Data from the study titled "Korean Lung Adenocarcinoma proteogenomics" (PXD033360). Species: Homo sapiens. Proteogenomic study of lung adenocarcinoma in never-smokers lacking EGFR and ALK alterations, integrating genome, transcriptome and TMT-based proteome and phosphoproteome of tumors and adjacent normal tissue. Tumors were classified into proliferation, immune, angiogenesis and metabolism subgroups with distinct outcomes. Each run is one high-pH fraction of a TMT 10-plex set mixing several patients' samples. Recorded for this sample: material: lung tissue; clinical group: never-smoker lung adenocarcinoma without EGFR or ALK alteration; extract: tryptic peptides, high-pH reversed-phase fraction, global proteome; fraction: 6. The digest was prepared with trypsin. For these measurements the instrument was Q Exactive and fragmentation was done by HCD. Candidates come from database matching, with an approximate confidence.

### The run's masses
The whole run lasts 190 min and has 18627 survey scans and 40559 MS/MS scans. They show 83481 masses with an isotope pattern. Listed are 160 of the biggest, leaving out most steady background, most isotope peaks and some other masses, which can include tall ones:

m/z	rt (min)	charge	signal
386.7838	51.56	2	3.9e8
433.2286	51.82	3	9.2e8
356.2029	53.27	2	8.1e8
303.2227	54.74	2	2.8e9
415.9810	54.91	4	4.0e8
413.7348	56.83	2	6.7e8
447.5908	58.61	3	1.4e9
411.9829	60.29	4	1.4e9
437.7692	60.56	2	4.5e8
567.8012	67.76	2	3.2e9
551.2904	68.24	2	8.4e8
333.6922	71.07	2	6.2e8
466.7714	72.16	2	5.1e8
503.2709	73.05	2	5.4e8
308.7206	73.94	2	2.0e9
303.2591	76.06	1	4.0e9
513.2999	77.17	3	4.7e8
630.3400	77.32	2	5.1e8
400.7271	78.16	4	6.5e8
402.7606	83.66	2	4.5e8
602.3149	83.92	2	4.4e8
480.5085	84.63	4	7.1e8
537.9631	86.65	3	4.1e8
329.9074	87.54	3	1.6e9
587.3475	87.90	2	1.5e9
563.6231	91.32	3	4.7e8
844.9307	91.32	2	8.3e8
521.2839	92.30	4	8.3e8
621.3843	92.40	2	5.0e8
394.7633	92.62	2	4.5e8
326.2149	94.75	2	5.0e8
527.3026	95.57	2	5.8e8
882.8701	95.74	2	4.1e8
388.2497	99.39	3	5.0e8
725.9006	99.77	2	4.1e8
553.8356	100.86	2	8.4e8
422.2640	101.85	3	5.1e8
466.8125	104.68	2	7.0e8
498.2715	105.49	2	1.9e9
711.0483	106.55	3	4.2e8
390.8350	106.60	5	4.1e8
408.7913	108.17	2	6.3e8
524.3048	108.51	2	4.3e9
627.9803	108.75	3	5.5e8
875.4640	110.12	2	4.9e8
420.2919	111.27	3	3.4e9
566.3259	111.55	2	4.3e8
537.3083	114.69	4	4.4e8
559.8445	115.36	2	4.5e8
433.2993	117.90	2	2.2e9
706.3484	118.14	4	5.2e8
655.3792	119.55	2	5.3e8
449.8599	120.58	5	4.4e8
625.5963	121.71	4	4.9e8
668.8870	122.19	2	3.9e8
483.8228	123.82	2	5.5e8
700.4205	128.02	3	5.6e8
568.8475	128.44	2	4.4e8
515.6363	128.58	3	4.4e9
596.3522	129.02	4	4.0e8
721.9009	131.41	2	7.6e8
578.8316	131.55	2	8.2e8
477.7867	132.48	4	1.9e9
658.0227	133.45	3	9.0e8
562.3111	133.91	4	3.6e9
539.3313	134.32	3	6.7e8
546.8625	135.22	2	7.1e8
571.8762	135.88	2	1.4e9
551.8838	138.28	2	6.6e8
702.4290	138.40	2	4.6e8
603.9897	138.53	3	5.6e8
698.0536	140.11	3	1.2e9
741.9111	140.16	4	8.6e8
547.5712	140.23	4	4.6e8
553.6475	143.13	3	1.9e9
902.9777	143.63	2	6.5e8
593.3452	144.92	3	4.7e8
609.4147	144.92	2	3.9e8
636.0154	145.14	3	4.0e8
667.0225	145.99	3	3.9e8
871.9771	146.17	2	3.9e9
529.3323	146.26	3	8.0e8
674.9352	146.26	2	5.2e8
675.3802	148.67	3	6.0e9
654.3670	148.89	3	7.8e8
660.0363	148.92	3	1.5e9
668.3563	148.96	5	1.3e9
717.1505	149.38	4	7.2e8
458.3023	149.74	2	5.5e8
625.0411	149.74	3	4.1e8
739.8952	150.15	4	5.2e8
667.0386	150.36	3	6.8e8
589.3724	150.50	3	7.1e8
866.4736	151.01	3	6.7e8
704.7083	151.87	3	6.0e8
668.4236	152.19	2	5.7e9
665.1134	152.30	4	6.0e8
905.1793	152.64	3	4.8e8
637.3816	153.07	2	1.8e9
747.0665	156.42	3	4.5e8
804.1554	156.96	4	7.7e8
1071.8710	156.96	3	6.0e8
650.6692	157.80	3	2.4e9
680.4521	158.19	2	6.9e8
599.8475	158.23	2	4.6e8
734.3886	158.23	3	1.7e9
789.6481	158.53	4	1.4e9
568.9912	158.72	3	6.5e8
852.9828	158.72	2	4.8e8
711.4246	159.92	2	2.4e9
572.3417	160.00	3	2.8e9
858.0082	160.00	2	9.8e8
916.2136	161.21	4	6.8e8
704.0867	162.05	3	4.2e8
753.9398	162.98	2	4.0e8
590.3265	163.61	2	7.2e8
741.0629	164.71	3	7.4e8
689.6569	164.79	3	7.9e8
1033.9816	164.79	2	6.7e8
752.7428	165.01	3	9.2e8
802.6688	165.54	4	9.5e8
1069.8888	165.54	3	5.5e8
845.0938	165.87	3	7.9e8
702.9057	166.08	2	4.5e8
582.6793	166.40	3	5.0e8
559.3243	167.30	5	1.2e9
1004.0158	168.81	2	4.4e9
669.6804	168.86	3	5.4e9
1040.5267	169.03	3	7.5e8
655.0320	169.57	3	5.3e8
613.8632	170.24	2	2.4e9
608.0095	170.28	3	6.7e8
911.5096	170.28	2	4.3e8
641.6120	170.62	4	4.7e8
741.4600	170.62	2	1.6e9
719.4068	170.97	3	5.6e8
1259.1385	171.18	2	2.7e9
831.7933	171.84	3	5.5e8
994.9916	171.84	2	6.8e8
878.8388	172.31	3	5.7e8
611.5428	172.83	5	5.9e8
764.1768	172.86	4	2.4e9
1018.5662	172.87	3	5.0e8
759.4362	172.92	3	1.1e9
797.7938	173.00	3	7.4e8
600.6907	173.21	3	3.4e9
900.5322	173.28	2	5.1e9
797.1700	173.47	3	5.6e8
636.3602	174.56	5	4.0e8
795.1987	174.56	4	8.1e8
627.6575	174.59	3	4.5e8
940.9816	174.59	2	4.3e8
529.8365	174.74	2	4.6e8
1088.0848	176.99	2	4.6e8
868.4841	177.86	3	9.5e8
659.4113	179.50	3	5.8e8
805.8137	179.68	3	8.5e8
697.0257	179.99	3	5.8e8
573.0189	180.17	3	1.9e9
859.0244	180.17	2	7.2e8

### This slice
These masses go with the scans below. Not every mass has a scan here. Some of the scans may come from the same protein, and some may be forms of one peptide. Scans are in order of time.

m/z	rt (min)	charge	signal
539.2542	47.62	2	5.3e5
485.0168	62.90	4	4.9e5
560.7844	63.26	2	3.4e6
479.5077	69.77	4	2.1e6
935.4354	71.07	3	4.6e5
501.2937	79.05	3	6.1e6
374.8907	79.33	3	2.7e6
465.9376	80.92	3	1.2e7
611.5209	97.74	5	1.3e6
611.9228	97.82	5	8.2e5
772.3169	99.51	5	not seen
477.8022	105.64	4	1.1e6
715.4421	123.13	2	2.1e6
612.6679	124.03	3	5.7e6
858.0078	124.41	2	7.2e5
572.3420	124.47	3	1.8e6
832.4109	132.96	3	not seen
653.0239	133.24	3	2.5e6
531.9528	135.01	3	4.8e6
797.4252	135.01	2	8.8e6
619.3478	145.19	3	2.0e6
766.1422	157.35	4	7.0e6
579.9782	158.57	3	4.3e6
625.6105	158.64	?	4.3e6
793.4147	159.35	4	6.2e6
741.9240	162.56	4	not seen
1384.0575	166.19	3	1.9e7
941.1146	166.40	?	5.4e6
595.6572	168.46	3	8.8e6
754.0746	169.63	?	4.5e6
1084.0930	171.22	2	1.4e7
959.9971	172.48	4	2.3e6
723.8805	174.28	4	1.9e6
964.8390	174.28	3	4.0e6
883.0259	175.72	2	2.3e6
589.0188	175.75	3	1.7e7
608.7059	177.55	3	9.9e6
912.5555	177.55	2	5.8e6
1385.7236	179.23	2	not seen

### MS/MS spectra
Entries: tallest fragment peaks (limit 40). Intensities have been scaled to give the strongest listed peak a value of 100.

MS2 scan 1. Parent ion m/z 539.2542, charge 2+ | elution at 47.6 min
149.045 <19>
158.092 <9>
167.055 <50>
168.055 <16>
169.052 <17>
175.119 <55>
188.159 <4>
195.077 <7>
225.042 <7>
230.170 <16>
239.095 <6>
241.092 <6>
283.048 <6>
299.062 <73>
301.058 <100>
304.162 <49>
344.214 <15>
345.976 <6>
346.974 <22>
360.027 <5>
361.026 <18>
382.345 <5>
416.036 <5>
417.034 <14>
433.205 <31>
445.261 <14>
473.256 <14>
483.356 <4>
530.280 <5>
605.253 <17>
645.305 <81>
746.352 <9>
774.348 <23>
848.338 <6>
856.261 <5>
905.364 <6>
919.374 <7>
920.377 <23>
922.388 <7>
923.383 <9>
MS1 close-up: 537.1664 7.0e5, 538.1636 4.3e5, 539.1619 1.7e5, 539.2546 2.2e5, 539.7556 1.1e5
Assignment: (+229.16)-NEGDEER 0.99
Identified fragments:
645.305	b4
175.119	y1
304.162	y2
433.205	y3
774.348	b5
605.253	y5
230.170	whole tag
344.214	b1
473.256	b2
445.261	a2
746.352	a5
158.092	y1-NH3
530.280	b3

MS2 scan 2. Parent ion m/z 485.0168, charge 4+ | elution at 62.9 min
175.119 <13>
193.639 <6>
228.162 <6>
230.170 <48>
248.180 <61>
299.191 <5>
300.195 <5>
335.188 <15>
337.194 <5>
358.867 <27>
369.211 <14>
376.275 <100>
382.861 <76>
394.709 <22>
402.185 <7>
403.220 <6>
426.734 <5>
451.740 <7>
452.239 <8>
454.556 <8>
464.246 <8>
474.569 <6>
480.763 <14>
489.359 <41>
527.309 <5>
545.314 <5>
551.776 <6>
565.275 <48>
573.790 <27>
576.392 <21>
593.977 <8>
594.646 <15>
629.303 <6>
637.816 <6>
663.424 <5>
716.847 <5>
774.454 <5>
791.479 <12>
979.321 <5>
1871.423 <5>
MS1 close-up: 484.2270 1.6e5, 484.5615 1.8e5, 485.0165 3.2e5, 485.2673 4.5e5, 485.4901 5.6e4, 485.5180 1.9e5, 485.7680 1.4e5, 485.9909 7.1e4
Assignment: (+229.16)-RGTEDRSDQSSLK(+229.16) 0.99
Identified fragments:
376.275	y1
382.861	b8^3+
230.170	whole tag
565.275	b8-NH3^2+
489.359	y2
573.790	b8^2+
394.709	b5^2+
576.392	y3
480.763	p-NH3^4+
791.479	y5
454.556	b10^3+
464.246	b6-NH3^2+
629.303	b9-NH3^2+
193.639	b1^2+
637.816	b9^2+
663.424	y4
527.309	b3-NH3
337.194	b4^2+
774.454	y5-NH3

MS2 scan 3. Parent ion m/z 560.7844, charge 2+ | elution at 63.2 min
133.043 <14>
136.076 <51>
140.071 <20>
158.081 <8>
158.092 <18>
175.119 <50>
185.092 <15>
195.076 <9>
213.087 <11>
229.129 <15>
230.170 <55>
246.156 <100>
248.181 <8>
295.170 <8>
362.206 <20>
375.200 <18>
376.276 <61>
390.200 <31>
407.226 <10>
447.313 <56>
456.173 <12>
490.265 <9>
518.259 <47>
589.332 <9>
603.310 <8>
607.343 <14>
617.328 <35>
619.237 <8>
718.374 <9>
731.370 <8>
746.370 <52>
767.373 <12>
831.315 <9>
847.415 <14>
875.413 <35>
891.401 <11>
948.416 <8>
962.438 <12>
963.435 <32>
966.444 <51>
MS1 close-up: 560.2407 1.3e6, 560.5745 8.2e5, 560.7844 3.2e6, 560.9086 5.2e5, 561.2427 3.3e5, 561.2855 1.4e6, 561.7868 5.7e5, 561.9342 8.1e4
Assignment: (+229.16)-C(+57.02)QVEEAR 0.99
Identified fragments:
246.156	y2
230.170	whole tag
746.370	b4
175.119	y1
518.259	b2
875.413	b5
617.328	b3
390.200	b1
362.206	a1
375.200	y3
158.092	y1-NH3
229.129	y2-NH3
847.415	a5
133.043	imm(C(cam))
718.374	a4
490.265	a2
589.332	a3
603.310	y5
731.370	y6

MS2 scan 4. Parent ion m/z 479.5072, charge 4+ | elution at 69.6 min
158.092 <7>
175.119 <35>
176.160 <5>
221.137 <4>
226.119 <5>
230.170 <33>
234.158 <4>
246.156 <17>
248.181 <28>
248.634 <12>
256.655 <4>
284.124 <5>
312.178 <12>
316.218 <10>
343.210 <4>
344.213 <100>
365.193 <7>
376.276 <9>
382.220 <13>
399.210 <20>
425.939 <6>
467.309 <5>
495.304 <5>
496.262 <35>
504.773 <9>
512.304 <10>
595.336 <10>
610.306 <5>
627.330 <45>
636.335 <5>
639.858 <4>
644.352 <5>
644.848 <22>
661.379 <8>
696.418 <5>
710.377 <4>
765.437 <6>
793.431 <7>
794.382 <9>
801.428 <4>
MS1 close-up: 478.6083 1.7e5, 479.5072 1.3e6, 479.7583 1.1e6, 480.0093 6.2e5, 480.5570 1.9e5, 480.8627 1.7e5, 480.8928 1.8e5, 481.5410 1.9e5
Assignment: (+229.16)-NPADPQRIPSNPSHR 0.99
Identified fragments:
344.213	b1
627.330	b4
496.262	y4
175.119	y1
230.170	whole tag
644.848	y11^2+
399.210	y3
382.220	internal PQR
312.178	y2
248.634	y4^2+
512.304	b3
316.218	a1
504.773	b7^2+
794.382	y7
158.092	y1-NH3
636.335	y11-NH3^2+
284.124	internal PAD
495.304	internal PQRI
644.352	b10-H2O^2+
610.306	y5
226.119	internal PQ
710.377	b11^2+

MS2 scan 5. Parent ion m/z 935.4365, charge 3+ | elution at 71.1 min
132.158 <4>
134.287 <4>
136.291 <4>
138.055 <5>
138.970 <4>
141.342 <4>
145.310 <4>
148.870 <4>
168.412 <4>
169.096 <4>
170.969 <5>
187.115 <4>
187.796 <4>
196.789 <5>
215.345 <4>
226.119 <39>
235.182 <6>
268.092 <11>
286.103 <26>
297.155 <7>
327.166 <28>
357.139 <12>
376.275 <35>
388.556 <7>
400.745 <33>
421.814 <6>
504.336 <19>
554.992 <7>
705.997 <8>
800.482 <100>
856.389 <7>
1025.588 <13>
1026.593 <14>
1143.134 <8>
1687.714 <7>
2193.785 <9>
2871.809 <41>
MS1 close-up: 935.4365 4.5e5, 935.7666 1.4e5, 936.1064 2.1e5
Assignment: unassigned

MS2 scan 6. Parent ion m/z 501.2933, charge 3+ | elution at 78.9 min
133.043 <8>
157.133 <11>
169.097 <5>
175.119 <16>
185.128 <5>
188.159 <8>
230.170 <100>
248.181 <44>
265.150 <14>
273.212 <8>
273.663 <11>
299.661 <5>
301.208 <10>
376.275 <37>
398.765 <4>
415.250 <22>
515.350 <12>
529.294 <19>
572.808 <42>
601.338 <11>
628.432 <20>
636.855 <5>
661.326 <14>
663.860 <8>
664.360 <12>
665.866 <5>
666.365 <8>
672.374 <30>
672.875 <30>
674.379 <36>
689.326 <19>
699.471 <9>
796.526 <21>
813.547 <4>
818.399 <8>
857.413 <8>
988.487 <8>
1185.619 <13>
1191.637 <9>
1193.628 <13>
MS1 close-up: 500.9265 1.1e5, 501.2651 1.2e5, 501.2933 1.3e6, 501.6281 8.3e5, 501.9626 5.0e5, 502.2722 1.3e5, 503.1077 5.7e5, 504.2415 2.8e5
Assignment: (+229.16)-ANNC(+57.02)PALRK(+229.16) 0.99
Identified fragments:
230.170	whole tag
376.275	y1
415.250	b2
796.526	y5-NH3
628.432	y3-NH3
689.326	b4
529.294	b3
661.326	a4
515.350	y2-NH3
601.338	y8^2+
301.208	b1
699.471	y4-NH3
133.043	imm(C(cam))
273.212	a1
857.413	b6
813.547	y5
398.765	y5-NH3^2+

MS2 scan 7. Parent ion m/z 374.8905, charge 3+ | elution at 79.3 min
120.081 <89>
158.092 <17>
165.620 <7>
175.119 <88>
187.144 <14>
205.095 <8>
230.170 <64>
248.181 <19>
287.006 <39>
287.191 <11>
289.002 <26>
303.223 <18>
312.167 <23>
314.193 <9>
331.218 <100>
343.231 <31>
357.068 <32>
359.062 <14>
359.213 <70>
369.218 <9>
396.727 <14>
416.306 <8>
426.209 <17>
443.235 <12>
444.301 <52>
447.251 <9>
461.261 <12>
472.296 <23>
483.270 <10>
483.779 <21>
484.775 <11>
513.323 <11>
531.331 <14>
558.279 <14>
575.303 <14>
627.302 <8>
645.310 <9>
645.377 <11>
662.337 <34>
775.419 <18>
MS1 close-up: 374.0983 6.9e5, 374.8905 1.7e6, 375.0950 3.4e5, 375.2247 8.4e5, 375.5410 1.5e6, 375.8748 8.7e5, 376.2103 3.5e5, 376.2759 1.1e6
Assignment: (+229.16)-TLSNFRR 0.99
Identified fragments:
331.218	b1
120.081	imm(F)
175.119	y1
230.170	whole tag
444.301	b2
662.337	y5-NH3
303.223	a1
775.419	b5-NH3
158.092	y1-NH3
531.331	b3
396.727	y6^2+
575.303	y4-NH3
461.261	y3-NH3
645.377	b4
513.323	b3-H2O
314.193	y2-NH3
369.218	p-NH3^3+
416.306	a2

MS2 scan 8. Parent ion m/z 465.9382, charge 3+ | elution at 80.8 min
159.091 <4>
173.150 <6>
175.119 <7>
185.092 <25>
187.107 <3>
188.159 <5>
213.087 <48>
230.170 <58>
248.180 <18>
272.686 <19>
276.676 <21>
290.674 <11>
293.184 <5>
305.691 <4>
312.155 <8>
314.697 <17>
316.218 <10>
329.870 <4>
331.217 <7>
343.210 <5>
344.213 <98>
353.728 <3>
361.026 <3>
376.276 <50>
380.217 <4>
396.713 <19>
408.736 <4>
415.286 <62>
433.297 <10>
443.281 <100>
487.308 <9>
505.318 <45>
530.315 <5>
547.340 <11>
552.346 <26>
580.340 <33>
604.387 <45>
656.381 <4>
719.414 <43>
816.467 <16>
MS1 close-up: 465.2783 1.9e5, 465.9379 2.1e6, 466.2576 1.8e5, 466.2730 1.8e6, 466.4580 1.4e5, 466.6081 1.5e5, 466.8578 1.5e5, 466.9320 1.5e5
Assignment: (+229.16)-NVHPDVEK(+229.16) 0.99
Identified fragments:
443.281	b2
344.213	b1
415.286	a2
230.170	whole tag
376.276	y1
213.087	internal PD
505.318	y2
604.387	y3
719.414	y4
580.340	b3
552.346	a3
185.092	internal PD-CO
396.713	b5^2+
816.467	y5
290.674	b3^2+
316.218	a1
487.308	y2-H2O
312.155	internal PDV
408.736	y5^2+

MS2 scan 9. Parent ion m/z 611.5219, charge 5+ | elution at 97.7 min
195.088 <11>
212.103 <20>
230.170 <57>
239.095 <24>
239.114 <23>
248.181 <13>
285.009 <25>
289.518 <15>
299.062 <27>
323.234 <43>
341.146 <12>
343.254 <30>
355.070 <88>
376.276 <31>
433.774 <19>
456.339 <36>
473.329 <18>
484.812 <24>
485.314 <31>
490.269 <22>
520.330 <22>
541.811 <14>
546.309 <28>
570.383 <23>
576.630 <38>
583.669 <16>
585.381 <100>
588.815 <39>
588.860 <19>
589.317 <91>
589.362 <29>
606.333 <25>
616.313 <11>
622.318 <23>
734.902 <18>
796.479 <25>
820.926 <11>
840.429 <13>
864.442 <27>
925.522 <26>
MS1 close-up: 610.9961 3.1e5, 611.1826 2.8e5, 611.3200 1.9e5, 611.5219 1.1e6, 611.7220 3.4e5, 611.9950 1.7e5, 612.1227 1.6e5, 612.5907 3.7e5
Assignment: (+229.16)-IIEPNEVTHSGDTGVETDGRM(+15.99)PPK(+229.16) 0.90
Identified fragments:
585.381	b3
230.170	whole tag
456.339	b2
376.276	y1
343.254	b1
925.522	b6
796.479	b5
570.383	y3
473.329	y2
840.429	b14^2+
341.146	internal EPN

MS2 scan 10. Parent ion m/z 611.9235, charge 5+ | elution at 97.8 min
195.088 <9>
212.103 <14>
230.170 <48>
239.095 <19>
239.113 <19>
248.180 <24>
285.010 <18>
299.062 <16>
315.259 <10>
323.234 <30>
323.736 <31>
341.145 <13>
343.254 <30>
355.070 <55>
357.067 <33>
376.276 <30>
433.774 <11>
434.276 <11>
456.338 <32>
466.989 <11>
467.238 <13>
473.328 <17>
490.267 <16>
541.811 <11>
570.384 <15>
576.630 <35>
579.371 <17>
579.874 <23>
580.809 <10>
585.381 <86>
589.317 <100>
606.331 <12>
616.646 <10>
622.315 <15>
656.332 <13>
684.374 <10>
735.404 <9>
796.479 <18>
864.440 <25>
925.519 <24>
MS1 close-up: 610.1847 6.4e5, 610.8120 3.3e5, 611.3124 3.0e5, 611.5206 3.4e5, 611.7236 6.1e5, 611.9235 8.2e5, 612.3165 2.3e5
Assignment: (+229.16)-IIEPNEVTHSGDTGVETDGRM(+15.99)PPK(+229.16) isolated at M+2 0.85
Identified fragments:
585.381	b3
230.170	whole tag
456.338	b2
343.254	b1
376.276	y1
925.519	b6
796.479	b5
473.328	y2
570.384	y3
341.145	internal EPN
315.259	a1

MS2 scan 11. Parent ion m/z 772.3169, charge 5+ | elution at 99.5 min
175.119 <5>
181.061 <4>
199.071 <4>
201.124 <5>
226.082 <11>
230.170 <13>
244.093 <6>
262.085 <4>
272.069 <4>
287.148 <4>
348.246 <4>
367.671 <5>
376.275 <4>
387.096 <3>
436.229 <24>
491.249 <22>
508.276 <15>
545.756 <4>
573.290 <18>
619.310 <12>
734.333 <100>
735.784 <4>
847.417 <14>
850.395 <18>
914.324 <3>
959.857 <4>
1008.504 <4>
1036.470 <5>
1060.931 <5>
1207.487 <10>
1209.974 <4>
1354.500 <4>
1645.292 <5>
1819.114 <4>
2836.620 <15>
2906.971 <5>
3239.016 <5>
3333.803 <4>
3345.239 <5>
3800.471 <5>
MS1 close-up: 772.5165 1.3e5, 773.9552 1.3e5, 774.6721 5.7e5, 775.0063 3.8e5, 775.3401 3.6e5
Assignment: (+229.16)-TC(+57.02)QDINEC(+57.02)ETTNEC(+57.02)REDEM(+15.99)C(+57.02)WNYHGGFR isolated at M+1 0.85
Identified fragments:
734.333	b4
436.229	y4
491.249	b2
850.395	y7
573.290	y5
847.417	b5
230.170	whole tag
619.310	b3
244.093	internal QD
175.119	y1
1036.470	y8
287.148	y5^2+

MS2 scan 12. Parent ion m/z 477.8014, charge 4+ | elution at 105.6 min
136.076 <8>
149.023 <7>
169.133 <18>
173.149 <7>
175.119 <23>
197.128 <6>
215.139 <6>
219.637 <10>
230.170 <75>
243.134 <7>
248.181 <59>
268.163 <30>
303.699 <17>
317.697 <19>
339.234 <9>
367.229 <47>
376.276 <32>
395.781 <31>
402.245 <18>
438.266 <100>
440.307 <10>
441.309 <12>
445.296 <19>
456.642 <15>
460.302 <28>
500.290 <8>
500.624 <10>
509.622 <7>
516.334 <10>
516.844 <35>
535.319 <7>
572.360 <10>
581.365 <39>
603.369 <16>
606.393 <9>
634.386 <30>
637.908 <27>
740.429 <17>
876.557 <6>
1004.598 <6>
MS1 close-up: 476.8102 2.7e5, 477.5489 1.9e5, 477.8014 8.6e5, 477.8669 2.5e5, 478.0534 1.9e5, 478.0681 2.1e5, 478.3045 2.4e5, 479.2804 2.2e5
Assignment: (+229.16)-HAPVLELEGK(+229.16)K(+229.16) 0.99
Identified fragments:
438.266	b2
230.170	whole tag
367.229	b1
581.365	y6^2+
516.844	y5^2+
376.276	y1
395.781	y3^2+
634.386	b4
268.163	b3^2+
460.302	y4^2+
637.908	y7^2+
317.697	b4^2+
169.133	internal PV-CO
572.360	y6-H2O^2+
219.637	b2^2+
606.393	a4
339.234	a1
243.134	internal LE
535.319	b3
215.139	internal LE-CO
197.128	internal PV

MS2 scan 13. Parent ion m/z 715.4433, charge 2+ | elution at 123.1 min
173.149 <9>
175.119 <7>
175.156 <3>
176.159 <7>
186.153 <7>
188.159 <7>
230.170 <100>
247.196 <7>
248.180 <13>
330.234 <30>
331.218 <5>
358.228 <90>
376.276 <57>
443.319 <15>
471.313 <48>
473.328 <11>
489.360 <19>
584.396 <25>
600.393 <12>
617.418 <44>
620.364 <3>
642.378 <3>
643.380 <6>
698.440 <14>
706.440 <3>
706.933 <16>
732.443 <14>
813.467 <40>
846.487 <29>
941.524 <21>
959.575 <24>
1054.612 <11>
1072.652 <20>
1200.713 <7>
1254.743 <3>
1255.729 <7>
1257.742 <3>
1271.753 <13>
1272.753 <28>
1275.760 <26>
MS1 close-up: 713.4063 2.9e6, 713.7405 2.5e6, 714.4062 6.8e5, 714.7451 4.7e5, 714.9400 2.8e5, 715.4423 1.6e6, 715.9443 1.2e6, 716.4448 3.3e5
Assignment: (+229.16)-QILNDQLK(+229.16) 0.99
Identified fragments:
230.170	whole tag
358.228	b1
376.276	y1
471.313	b2
617.418	y3
813.467	b5
330.234	a1
846.487	y5
584.396	b3
959.575	y6
941.524	b6
1072.652	y7
489.360	y2
706.933	p-NH3^2+
443.319	a2
698.440	b4
732.443	y4
600.393	y3-NH3
1054.612	b7
706.440	p-H2O^2+

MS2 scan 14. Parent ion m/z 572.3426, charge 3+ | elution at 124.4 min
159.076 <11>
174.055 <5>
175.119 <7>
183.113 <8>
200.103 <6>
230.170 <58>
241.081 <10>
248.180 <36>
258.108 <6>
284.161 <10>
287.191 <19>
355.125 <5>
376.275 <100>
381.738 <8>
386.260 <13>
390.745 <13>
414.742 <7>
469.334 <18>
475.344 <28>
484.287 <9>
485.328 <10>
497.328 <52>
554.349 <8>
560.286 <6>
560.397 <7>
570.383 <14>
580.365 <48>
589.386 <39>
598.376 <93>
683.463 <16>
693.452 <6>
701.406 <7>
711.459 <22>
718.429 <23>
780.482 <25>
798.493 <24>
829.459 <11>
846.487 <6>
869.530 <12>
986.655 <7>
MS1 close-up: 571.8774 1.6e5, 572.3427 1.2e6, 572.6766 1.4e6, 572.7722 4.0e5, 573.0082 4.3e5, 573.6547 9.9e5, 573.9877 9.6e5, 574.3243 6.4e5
Assignment: (+229.16)-GPLTISAQENVK(+229.16) 0.99
Identified fragments:
376.275	y1
598.376	b4
230.170	whole tag
497.328	b3
580.365	b4-H2O
589.386	y3
475.344	y2
780.482	b6-H2O
798.493	b6
718.429	y4
711.459	b5
287.191	b1
469.334	a3
683.463	a5
570.383	a4
869.530	b7
159.076	internal SA
829.459	y5-NH3
701.406	y4-NH3
414.742	y5-H2O^2+
200.103	internal AQ
693.452	b5-H2O
258.108	internal QE
846.487	y5

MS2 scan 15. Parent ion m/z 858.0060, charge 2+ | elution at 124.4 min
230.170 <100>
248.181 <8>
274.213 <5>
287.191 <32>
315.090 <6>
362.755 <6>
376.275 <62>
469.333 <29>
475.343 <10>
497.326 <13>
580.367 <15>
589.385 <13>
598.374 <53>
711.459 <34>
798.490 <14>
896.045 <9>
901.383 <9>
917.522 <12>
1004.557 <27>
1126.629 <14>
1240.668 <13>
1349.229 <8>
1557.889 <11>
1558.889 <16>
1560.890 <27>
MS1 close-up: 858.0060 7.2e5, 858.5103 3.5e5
The same neutral mass as scan 14, at another charge and at about the same time. Recurring here: scan 14's b1, b3, b4, b5, b6, y1, y2 and y3.
Assignment: (+229.16)-GPLTISAQENVK(+229.16) 0.99
Identified fragments:
230.170	whole tag
376.275	y1
598.374	b4
711.459	b5
287.191	b1
469.333	a3
1004.557	y7
580.367	b4-H2O
798.490	b6
1126.629	b9
589.385	y3
497.326	b3
1240.668	b10
917.522	y6
475.343	y2

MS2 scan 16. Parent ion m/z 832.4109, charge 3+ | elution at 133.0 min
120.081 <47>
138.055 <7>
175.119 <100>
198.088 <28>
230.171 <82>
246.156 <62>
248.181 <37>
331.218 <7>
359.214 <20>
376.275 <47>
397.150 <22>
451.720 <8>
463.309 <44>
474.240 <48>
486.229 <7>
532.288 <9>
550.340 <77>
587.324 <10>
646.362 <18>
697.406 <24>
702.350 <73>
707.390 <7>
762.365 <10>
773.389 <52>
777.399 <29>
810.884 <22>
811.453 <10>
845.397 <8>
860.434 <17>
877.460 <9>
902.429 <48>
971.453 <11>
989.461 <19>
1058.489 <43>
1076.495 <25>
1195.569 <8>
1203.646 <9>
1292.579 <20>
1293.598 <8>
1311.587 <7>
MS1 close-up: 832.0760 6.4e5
Assignment: (+229.16)-EDIDAESSFSLNM(+15.99)NFSSK(+229.16) 0.90
Identified fragments:
230.171	whole tag
550.340	y3
702.350	b4
773.389	b5
474.240	b2
902.429	b6
120.081	imm(F)
376.275	y1
463.309	y2
1058.489	b8-H2O
1076.495	b8
697.406	y4
1292.579	b10-H2O
359.214	b1
989.461	b7
971.453	b7-H2O
811.453	y5
587.324	b3
331.218	a1

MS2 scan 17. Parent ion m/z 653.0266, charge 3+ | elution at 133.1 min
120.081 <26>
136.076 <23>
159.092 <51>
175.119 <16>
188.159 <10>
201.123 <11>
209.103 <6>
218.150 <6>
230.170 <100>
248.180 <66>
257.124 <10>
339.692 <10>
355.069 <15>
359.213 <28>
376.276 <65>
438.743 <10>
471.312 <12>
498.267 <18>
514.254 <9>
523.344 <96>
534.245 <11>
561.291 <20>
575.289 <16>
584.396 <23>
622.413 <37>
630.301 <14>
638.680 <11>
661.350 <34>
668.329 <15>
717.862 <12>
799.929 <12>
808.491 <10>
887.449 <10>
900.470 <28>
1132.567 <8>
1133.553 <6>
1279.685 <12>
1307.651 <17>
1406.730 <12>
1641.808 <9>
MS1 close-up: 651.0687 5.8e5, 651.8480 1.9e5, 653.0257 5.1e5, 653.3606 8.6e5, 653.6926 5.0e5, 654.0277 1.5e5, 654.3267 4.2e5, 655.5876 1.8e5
Assignment: (+229.16)-EYRPETGSWVFK(+229.16) 0.99
Identified fragments:
230.170	whole tag
523.344	y2
376.276	y1
159.092	imm(W)
622.413	y3
661.350	b3-NH3
359.213	b1
120.081	imm(F)
136.076	imm(Y)
575.289	b8^2+
668.329	b9^2+
1279.685	y9
799.929	y11^2+
717.862	b10^2+
339.692	b3^2+
887.449	b5-NH3
808.491	y4

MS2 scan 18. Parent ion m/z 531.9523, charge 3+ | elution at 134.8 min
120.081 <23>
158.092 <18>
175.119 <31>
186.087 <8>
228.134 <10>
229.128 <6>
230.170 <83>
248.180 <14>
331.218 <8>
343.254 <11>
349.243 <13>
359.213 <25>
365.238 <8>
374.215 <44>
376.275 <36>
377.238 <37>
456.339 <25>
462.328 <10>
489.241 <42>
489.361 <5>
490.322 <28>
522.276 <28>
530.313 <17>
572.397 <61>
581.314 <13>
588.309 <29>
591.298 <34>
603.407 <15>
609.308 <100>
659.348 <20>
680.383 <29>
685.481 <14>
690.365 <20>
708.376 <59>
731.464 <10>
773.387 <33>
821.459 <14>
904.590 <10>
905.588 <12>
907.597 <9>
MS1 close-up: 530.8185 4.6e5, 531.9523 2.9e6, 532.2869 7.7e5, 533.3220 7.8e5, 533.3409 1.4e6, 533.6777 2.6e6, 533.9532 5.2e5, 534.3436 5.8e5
Assignment: (+229.16)-EYSVLNAVDQAR 0.99
Identified fragments:
609.308	b3
230.170	whole tag
708.376	b4
374.215	y3
489.241	y4
591.298	b3-H2O
773.387	y7
175.119	y1
588.309	y5
680.383	a4
522.276	b2
359.213	b1
659.348	y6
690.365	b4-H2O
158.092	y1-NH3
821.459	b5
581.314	a3
228.134	internal LN
186.087	internal NA
331.218	a1
229.128	y2-NH3

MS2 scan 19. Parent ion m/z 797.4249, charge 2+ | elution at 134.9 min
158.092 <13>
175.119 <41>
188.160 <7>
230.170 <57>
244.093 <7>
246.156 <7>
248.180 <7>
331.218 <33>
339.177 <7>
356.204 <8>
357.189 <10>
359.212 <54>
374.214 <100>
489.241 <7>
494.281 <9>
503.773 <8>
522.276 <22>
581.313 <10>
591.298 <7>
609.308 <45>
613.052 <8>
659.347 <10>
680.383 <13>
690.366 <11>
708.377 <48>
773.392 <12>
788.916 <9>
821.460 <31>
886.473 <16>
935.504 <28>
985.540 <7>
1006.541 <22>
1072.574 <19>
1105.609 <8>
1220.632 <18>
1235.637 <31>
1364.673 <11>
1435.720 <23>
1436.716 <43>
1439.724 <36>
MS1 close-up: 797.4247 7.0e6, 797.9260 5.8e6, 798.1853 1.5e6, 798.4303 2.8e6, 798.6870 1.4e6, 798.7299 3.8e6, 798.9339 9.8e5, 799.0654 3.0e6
Same neutral mass as scan 18, in a different charge state and at about the same time. Shared peaks include that scan's b3, b4, b5, y1, y3, y4, y6 and y7.
Assignment: (+229.16)-EYSVLNAVDQAR 0.99
Identified fragments:
374.214	y3
230.170	whole tag
359.212	b1
708.377	b4
609.308	b3
175.119	y1
331.218	a1
821.460	b5
1235.637	y11
935.504	b6
522.276	b2
1006.541	b7
1072.574	y10
1220.632	b9
886.473	y8
680.383	a4
158.092	y1-NH3
773.392	y7
690.366	b4-H2O
581.313	a3
659.347	y6
357.189	y3-NH3
494.281	a2
788.916	p-NH3^2+
356.204	y3-H2O
1105.609	b8
489.241	y4
591.298	b3-H2O
244.093	internal DQ
985.540	y9
246.156	y2

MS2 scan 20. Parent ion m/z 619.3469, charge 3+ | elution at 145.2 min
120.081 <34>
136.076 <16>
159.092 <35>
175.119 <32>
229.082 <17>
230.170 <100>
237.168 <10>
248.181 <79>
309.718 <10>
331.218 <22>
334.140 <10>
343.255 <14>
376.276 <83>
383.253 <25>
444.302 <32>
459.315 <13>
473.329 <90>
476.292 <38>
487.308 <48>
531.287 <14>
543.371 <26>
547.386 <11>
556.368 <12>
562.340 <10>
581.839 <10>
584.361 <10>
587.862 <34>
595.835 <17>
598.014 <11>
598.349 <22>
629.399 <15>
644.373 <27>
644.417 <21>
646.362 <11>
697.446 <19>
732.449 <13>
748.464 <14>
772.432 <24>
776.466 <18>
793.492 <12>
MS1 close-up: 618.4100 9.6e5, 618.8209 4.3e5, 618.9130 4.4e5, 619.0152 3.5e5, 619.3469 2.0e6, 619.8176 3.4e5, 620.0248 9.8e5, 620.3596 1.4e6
Assignment: (+229.16)-RLFFWM(+15.99)QEPK(+229.16) 0.90
Identified fragments:
230.170	whole tag
473.329	y2
376.276	y1
159.092	imm(W)
120.081	imm(F)
598.349	p-CH4SO^3+ iso1
776.466	b4-NH3
629.399	b3-NH3
793.492	b4
598.014	p-CH4SO^3+
584.361	y3-H2O
237.168	y2^2+
Probable co-eluting peptide: (+229.16)-LTVTSQNLQLENLR (3+), giving y1 175.119, b2 444.302, y4 531.287, b3 543.371, y5 644.373, b4 644.417, y6 772.432

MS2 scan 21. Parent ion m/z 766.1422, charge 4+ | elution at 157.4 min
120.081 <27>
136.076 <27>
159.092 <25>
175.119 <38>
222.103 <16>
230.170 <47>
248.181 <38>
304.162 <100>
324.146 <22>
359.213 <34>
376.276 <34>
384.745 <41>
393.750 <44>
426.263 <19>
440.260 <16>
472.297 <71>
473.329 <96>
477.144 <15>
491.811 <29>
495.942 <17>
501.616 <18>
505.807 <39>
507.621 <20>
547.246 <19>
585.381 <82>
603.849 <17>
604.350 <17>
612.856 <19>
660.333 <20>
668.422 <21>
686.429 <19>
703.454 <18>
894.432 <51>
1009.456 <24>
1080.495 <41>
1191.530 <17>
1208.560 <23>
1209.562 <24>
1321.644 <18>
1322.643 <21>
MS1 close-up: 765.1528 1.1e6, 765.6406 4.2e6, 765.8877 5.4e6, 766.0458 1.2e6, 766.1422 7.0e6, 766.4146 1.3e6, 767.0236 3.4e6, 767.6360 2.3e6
Assignment: (+229.16)-ELLTM(+15.99)QLVDWHQLQADSFIQDER isolated at M+1 0.95
Identified fragments:
304.162	y2
585.381	b3
472.297	b2
894.432	y7
230.170	whole tag
1080.495	y9
175.119	y1
359.213	b1
120.081	imm(F)
159.092	imm(W)
1009.456	y8
1209.562	y10 iso1
1208.560	y10
324.146	internal WH
1322.643	y11 iso1
668.422	b4-H2O
660.333	y5
547.246	y4
686.429	b4
1321.644	y11
1191.530	y10-NH3

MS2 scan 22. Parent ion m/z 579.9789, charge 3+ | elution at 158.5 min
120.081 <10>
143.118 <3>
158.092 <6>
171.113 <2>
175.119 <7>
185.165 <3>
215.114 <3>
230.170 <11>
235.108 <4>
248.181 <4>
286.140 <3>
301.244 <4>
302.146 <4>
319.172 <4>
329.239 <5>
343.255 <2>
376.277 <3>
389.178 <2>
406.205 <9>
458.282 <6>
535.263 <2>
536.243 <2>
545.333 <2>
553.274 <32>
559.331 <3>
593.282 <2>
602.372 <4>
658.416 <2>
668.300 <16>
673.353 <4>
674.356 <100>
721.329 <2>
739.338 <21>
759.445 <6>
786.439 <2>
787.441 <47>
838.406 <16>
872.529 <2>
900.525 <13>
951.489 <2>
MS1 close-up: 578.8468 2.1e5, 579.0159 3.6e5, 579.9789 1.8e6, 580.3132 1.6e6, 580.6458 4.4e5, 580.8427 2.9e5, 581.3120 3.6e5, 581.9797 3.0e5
Assignment: (+229.16)-VETDIIVADFSSGR 0.99
Identified fragments:
674.356	b4
787.441	b5
553.274	y5
739.338	y7
668.300	y6
838.406	y8
900.525	b6
230.170	whole tag
120.081	imm(F)
406.205	y4
175.119	y1
458.282	b2
759.445	a5
158.092	y1-NH3
329.239	b1
235.108	internal FS
319.172	y3
301.244	a1
302.146	y3-NH3
286.140	internal VAD
559.331	b3
215.114	y2-NH3
143.118	internal VA-CO
389.178	y4-NH3
171.113	internal VA
872.529	a6
951.489	y9
535.263	y5-H2O
536.243	y5-NH3
721.329	y7-H2O

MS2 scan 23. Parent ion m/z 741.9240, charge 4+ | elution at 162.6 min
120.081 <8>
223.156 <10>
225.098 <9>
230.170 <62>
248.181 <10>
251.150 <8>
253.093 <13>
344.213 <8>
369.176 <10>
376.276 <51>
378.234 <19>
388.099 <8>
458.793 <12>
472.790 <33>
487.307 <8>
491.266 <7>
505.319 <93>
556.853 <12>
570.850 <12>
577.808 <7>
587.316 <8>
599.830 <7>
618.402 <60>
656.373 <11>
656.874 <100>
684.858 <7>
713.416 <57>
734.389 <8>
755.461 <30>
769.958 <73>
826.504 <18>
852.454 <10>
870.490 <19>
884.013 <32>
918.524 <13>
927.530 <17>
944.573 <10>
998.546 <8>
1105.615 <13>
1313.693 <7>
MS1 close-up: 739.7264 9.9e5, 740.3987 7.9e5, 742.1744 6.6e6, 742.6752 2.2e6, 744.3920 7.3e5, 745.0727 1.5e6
Assignment: (+229.16)-NGWK(+229.16)PVGDLLIDSLQDHIEK(+229.16) 0.99
Identified fragments:
656.874	b8^2+
505.319	y2
769.958	b10^2+
230.170	whole tag
618.402	y3
713.416	b9^2+
376.276	y1
472.790	b4^2+
884.013	b12^2+
755.461	y4
378.234	y4^2+
870.490	y5
826.504	b11^2+
927.530	b13^2+
918.524	b13-H2O^2+
1105.615	b16^2+
253.093	internal DH
570.850	b6^2+
369.176	internal PVGD
944.573	b4
223.156	internal HI-CO
225.098	internal DH-CO
587.316	b3
487.307	y2-H2O
251.150	internal HI
344.213	b1
998.546	y6
1313.693	y9
491.266	y6-NH3^2+
599.830	y8^2+

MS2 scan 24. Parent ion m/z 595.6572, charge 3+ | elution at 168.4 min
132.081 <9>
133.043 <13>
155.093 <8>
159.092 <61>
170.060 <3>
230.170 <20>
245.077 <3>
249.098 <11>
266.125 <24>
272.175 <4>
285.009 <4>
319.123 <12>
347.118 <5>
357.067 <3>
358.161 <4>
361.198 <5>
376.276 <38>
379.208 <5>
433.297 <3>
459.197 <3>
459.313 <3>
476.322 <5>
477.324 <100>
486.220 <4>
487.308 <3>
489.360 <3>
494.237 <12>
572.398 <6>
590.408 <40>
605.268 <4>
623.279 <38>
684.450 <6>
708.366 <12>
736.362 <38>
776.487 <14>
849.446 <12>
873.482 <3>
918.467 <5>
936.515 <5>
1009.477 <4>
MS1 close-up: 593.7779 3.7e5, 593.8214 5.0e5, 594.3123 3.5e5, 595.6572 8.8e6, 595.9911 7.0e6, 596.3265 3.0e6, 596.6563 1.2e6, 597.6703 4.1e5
Assignment: HQLDEIIC(+57.02)WLTK(+229.16) 0.99
Identified fragments:
477.324	y2
159.092	imm(W)
590.408	y3
623.279	b5
736.362	b6
376.276	y1
266.125	b2
230.170	whole tag
776.487	y4
133.043	imm(C(cam))
708.366	a6
319.123	internal C(+57.02)W-CO
849.446	b7
494.237	b4
249.098	b2-NH3
572.398	y3-H2O
361.198	b3-H2O
936.515	y5
347.118	internal C(+57.02)W
379.208	b3
358.161	internal LDE
1009.477	b8
605.268	b5-H2O
486.220	internal QLDE
459.313	y2-H2O
245.077	internal DE

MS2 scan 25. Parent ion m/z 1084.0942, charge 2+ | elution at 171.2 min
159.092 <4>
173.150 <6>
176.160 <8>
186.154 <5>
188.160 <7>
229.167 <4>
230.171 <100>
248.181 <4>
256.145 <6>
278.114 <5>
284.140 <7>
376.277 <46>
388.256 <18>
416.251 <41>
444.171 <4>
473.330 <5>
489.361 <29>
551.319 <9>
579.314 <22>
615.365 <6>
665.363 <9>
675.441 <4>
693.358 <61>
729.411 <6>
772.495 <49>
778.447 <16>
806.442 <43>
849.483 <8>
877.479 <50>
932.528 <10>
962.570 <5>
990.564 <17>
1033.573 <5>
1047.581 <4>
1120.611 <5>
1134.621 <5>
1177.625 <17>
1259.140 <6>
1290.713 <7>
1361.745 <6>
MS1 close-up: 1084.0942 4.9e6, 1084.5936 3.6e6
Assignment: (+229.16)-WYNLAIGSTC(+57.02)PWLK(+229.16) 0.99
Identified fragments:
230.171	whole tag
693.358	b3
877.479	b5
772.495	y4
376.277	y1
806.442	b4
416.251	b1
489.361	y2
579.314	b2
388.256	a1
1177.625	y8
990.564	b6
778.447	a4
932.528	y5
551.319	a2
665.363	a3
849.483	a5
284.140	internal PW
1290.713	y9
256.145	internal PW-CO
729.411	y11-NH3^2+
1361.745	y10
1134.621	b8
1120.611	y7
1033.573	y6
962.570	a6
278.114	internal YN
444.171	internal C(+57.02)PW
159.092	imm(W)
675.441	y3
1047.581	b7

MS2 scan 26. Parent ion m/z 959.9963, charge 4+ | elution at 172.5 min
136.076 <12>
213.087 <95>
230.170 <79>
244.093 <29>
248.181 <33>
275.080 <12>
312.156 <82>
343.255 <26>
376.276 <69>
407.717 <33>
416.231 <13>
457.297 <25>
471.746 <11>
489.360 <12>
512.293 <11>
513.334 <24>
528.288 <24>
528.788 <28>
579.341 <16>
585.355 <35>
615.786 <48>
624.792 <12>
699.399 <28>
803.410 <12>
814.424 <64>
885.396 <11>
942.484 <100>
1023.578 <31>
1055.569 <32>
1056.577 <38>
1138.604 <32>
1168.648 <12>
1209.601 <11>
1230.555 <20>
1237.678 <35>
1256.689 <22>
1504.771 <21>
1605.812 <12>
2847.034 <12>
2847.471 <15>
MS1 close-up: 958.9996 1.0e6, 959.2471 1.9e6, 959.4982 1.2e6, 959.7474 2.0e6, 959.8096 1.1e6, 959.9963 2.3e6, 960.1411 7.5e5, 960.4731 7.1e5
Assignment: (+229.16)-LNQNDQLLSVPDVINC(+57.02)LTTTYDGLEQM(+15.99)HK(+229.16) isolated at M+3 0.80; or (+229.16)-LNQNDQLLSVP(+15.99)DVINC(+57.02)LTTTYDGLEQMHK(+229.16) isolated at M+3 0.05
Identified fragments for the first candidate:
942.484	b6
312.156	internal VPD
230.170	whole tag
376.276	y1
814.424	b5
1056.577	b7 iso1
1237.678	b9-H2O
585.355	b3
1138.604	y8-CH4SO
1055.569	b7
1023.578	y7-CH4SO
699.399	b4
343.255	b1
457.297	b2
513.334	y2
136.076	imm(Y)
1168.648	b8

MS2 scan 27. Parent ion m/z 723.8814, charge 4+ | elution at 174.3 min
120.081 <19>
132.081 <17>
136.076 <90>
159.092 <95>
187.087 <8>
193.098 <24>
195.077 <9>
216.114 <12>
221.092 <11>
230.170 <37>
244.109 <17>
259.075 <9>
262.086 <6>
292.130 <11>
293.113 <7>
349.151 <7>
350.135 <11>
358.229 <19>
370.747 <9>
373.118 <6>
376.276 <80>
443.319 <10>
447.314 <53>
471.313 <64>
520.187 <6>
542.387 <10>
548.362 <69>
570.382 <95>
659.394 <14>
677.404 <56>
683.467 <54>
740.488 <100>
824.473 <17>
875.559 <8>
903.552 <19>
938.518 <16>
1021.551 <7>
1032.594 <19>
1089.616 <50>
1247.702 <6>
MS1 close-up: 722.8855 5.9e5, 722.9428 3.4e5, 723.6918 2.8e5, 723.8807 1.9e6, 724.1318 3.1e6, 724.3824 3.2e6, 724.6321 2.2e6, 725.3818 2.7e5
Assignment: (+229.16)-GALVLGYEGWLAGYQM(+15.99)NFETAK(+229.16) 0.99
Identified fragments:
740.488	b6
159.092	imm(W)
570.382	b4
136.076	imm(Y)
376.276	y1
548.362	y3
471.313	b3
677.404	y4
683.467	b5
447.314	y2
1089.616	b9
230.170	whole tag
193.098	internal GY-CO
1032.594	b8
358.229	b2
120.081	imm(F)
903.552	b7
824.473	y5
244.109	internal GW
938.518	y6
659.394	y4-H2O
216.114	internal GW-CO
350.135	internal GYE
292.130	internal YQ
221.092	internal GY
542.387	a4
443.319	a3
875.559	a7
293.113	internal YE
349.151	internal GYQ
1021.551	y7-CH4SO
262.086	internal M(+15.99)N

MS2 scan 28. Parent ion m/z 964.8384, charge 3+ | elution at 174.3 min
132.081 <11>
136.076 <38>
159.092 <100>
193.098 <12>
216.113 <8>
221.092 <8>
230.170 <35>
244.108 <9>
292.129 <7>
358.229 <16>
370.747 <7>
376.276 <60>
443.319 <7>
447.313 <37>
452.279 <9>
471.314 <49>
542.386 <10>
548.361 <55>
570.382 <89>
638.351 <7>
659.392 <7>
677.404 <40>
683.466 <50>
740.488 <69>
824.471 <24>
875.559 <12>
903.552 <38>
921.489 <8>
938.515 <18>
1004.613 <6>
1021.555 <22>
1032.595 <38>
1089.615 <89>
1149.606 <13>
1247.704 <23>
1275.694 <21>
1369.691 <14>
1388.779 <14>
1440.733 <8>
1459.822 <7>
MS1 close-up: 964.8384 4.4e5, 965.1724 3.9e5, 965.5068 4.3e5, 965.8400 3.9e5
Same neutral mass as scan 27, at another charge and at about the same time. The peaks in common include that scan's b8, b9, y1, y2, y3, y4, y5 and y6.
Assignment: (+229.16)-GALVLGYEGWLAGYQM(+15.99)NFETAK(+229.16) 0.99
Identified fragments:
159.092	imm(W)
570.382	b4
1089.615	b9
740.488	b6
376.276	y1
548.361	y3
683.466	b5
471.314	b3
677.404	y4
136.076	imm(Y)
1032.595	b8
903.552	b7
447.313	y2
230.170	whole tag
824.471	y5
1247.704	a10
1021.555	y7-CH4SO
1275.694	b10
938.515	y6
358.229	b2
1369.691	y10-CH4SO
1388.779	b11
1149.606	y8-CH4SO
875.559	a7
193.098	internal GY-CO
542.386	a4
244.108	internal GW
216.113	internal GW-CO
1440.733	y11-CH4SO
921.489	y6-NH3
221.092	internal GY
292.129	internal YQ
1459.822	b12
443.319	a3
659.392	y4-H2O

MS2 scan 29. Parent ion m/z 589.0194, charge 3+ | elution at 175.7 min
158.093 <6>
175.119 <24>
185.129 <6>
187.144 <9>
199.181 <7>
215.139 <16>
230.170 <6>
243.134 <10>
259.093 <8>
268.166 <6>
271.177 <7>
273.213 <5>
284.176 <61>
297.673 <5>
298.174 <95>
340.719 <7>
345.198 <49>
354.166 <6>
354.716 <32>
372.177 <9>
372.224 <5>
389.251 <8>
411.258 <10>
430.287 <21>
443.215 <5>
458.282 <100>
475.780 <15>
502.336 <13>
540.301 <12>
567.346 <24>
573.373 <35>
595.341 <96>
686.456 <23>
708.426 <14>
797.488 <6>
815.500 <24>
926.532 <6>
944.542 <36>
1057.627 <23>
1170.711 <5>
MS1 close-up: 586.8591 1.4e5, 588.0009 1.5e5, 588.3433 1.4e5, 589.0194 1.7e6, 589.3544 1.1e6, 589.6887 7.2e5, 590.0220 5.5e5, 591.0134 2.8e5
Assignment: (+229.16)-DLHLLEEIALTLR 0.99
Identified fragments:
458.282	b2
595.341	b3
298.174	b3^2+
345.198	b1
944.542	y8
573.373	y5
354.716	b4^2+
567.346	a3
175.119	y1
815.500	y7
1057.627	y9
686.456	y6
430.287	a2
215.139	internal LT
475.780	b6^2+
708.426	b4
502.336	y4
540.301	b7^2+
243.134	internal LE
411.258	b5^2+
187.144	internal LT-CO
372.177	internal LEE
389.251	y3
259.093	internal EE
271.177	y2-NH3
230.170	whole tag
158.093	y1-NH3
926.532	y8-H2O
354.166	internal LEE-H2O
185.129	internal IA
797.488	y7-H2O
372.224	y3-NH3
1170.711	y10
443.215	internal EEIA

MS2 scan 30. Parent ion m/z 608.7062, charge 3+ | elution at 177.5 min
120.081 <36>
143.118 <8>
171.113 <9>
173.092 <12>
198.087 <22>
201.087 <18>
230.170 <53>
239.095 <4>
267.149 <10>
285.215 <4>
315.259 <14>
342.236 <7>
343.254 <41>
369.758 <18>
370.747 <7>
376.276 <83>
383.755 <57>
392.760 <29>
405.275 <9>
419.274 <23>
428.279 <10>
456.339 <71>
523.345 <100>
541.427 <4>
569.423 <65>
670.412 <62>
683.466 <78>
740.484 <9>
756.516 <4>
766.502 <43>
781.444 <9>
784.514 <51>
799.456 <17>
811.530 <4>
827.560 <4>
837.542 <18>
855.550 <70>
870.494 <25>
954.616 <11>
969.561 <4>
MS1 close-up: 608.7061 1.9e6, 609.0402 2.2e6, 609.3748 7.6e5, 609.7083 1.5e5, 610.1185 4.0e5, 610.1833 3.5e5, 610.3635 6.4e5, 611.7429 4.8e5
Assignment: (+229.16)-IILNTAVAEFFK(+229.16) 0.99
Identified fragments:
523.345	y2
376.276	y1
683.466	b4
456.339	b2
855.550	b6
569.423	b3
670.412	y3
230.170	whole tag
784.514	b5
766.502	b5-H2O
343.254	b1
120.081	imm(F)
870.494	y5
201.087	internal AE
837.542	b6-H2O
799.456	y4
315.259	a1
173.092	internal TA
954.616	b7
171.113	internal AV
781.444	y4-H2O
143.118	internal AV-CO
541.427	a3
756.516	a5
969.561	y6
827.560	a6

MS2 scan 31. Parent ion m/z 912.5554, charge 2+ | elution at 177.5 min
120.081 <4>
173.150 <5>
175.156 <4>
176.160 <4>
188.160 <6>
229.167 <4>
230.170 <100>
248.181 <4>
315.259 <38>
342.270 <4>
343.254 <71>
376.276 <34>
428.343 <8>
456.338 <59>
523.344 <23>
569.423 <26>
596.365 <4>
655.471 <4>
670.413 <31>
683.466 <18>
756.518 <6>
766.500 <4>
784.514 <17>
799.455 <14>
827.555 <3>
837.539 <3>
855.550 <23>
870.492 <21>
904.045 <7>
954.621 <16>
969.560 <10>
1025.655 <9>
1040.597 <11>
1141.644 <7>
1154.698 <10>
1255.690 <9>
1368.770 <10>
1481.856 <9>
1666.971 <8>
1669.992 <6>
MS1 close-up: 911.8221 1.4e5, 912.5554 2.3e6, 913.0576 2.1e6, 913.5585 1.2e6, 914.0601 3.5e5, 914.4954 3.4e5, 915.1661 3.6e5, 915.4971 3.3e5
The same neutral mass as scan 30, at another charge and at about the same time. Recurring here: scan 30's b6, b7, y1, y2, y3, y4, y5 and y6.
Assignment: (+229.16)-IILNTAVAEFFK(+229.16) 0.99
Identified fragments:
230.170	whole tag
343.254	b1
456.338	b2
315.259	a1
376.276	y1
670.413	y3
569.423	b3
523.344	y2
855.550	b6
870.492	y5
683.466	b4
784.514	b5
954.621	b7
799.455	y4
1040.597	y7
969.560	y6
1154.698	b9
1368.770	y10
1255.690	y9
1025.655	b8
1481.856	y11
428.343	a2
904.045	p-NH3^2+
1141.644	y8
756.518	a5
655.471	a4
766.500	b5-H2O
120.081	imm(F)
827.555	a6
837.539	b6-H2O

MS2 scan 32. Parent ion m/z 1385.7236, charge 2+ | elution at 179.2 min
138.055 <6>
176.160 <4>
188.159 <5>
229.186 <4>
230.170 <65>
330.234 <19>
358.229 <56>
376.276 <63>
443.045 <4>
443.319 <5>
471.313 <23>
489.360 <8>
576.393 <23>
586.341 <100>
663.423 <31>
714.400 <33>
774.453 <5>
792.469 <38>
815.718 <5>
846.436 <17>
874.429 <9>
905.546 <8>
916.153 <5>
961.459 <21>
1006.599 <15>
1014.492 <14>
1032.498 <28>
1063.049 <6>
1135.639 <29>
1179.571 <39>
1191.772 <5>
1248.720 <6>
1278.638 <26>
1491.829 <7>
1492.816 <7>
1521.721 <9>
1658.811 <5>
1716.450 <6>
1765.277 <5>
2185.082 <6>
Assignment: (+229.16)-QLDQC(+57.02)SAFVNEIETIESSLK(+229.16) isolated at M+1 0.99
Identified fragments:
586.341	b3
230.170	whole tag
376.276	y1
358.229	b1
1179.571	b8
792.469	y5
714.400	b4
663.423	y4
1135.639	y8
1032.498	b7
1278.638	b9
576.393	y3
471.313	b2
961.459	b6
330.234	a1
846.436	a5
1006.599	y7
1014.492	b7-H2O
874.429	b5
1521.721	b11
489.360	y2
905.546	y6
1248.720	y9
774.453	y5-H2O
443.319	a2

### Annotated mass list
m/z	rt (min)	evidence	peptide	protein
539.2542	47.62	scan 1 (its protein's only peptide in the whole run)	(+229.16)-NEGDEER	PIKFYVE (rests on one peptide)
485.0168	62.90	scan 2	(+229.16)-RGTEDRSDQSSLK(+229.16)	YTHDC2
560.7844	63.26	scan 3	(+229.16)-C(+57.02)QVEEAR	SMCHD1
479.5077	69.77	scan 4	(+229.16)-NPADPQRIPSNPSHR	EFEMP1
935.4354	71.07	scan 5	unlabelled	-
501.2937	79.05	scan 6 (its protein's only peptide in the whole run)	(+229.16)-ANNC(+57.02)PALRK(+229.16)	RPL30 (rests on one peptide)
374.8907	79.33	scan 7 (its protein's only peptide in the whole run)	(+229.16)-TLSNFRR	PSME4 (rests on one peptide)
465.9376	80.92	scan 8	(+229.16)-NVHPDVEK(+229.16)	UTRN
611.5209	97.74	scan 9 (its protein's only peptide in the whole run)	(+229.16)-IIEPNEVTHSGDTGVETDGRM(+15.99)PPK(+229.16)	XPNPEP1 (rests on one peptide)
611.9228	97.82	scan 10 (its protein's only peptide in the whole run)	(+229.16)-IIEPNEVTHSGDTGVETDGRM(+15.99)PPK(+229.16) isolated at M+2	XPNPEP1 (rests on one peptide)
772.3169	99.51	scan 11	(+229.16)-TC(+57.02)QDINEC(+57.02)ETTNEC(+57.02)REDEM(+15.99)C(+57.02)WNYHGGFR isolated at M+1	EFEMP1
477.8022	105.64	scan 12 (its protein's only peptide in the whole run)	(+229.16)-HAPVLELEGK(+229.16)K(+229.16)	CAP2 (rests on one peptide)
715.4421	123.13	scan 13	(+229.16)-QILNDQLK(+229.16)	ITSN1
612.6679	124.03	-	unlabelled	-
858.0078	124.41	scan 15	(+229.16)-GPLTISAQENVK(+229.16)	ITSN1
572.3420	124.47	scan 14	(+229.16)-GPLTISAQENVK(+229.16)	ITSN1
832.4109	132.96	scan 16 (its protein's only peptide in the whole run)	(+229.16)-EDIDAESSFSLNM(+15.99)NFSSK(+229.16)	CUL2 (rests on one peptide)
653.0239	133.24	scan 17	(+229.16)-EYRPETGSWVFK(+229.16)	NUP98
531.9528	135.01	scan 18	(+229.16)-EYSVLNAVDQAR	UTRN
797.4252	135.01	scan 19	(+229.16)-EYSVLNAVDQAR	UTRN
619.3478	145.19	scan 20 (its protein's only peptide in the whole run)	(+229.16)-RLFFWM(+15.99)QEPK(+229.16)	ADRM1 (rests on one peptide)
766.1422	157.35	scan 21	(+229.16)-ELLTM(+15.99)QLVDWHQLQADSFIQDER isolated at M+1	NUP98
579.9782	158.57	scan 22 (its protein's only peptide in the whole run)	(+229.16)-VETDIIVADFSSGR	HSDL1 (rests on one peptide)
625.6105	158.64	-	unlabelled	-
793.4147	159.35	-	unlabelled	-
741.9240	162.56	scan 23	(+229.16)-NGWK(+229.16)PVGDLLIDSLQDHIEK(+229.16)	UTRN
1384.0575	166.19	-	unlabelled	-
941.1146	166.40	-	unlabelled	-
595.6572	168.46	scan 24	HQLDEIIC(+57.02)WLTK(+229.16)	UTRN
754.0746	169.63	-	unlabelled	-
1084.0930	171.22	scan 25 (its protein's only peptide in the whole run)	(+229.16)-WYNLAIGSTC(+57.02)PWLK(+229.16)	AMBP (rests on one peptide)
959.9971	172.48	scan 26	(+229.16)-LNQNDQLLSVPDVINC(+57.02)LTTTYDGLEQM(+15.99)HK(+229.16) isolated at M+3 (site uncertain)	UTRN
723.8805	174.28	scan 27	(+229.16)-GALVLGYEGWLAGYQM(+15.99)NFETAK(+229.16)	VDAC1
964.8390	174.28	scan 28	(+229.16)-GALVLGYEGWLAGYQM(+15.99)NFETAK(+229.16)	VDAC1
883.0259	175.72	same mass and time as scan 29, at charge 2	(+229.16)-DLHLLEEIALTLR	UTRN
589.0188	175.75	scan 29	(+229.16)-DLHLLEEIALTLR	UTRN
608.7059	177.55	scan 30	(+229.16)-IILNTAVAEFFK(+229.16)	CNOT10
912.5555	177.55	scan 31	(+229.16)-IILNTAVAEFFK(+229.16)	CNOT10
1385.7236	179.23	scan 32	(+229.16)-QLDQC(+57.02)SAFVNEIETIESSLK(+229.16) isolated at M+1	UTRN

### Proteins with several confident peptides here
- Scans 4 and 11: 2 peptides of EGF-containing fibulin-like extracellular matrix protein 1 (EFEMP1, Q12805). These scans cover residues 142-156 and 331-358 of its 493 residues.
- Scans 8, 18, 19, 23, 24, 26, 29 and 32: 7 peptides of Utrophin (UTRN, P46939). These scans cover residues 977-984, 1007-1019, 1055-1074, 2091-2102, 2613-2624, 2715-2734 and 2895-2923 of its 3433 residues.
- Scans 13, 14 and 15: 2 peptides of Intersectin-1 (ITSN1, Q15811). These scans cover residues 546-553 and 730-741 of its 1721 residues.
- Scans 17 and 21: 2 peptides of Nuclear pore complex protein Nup98-Nup96 (NUP98, P52948). These scans cover residues 865-876 and 1373-1395 of its 1817 residues.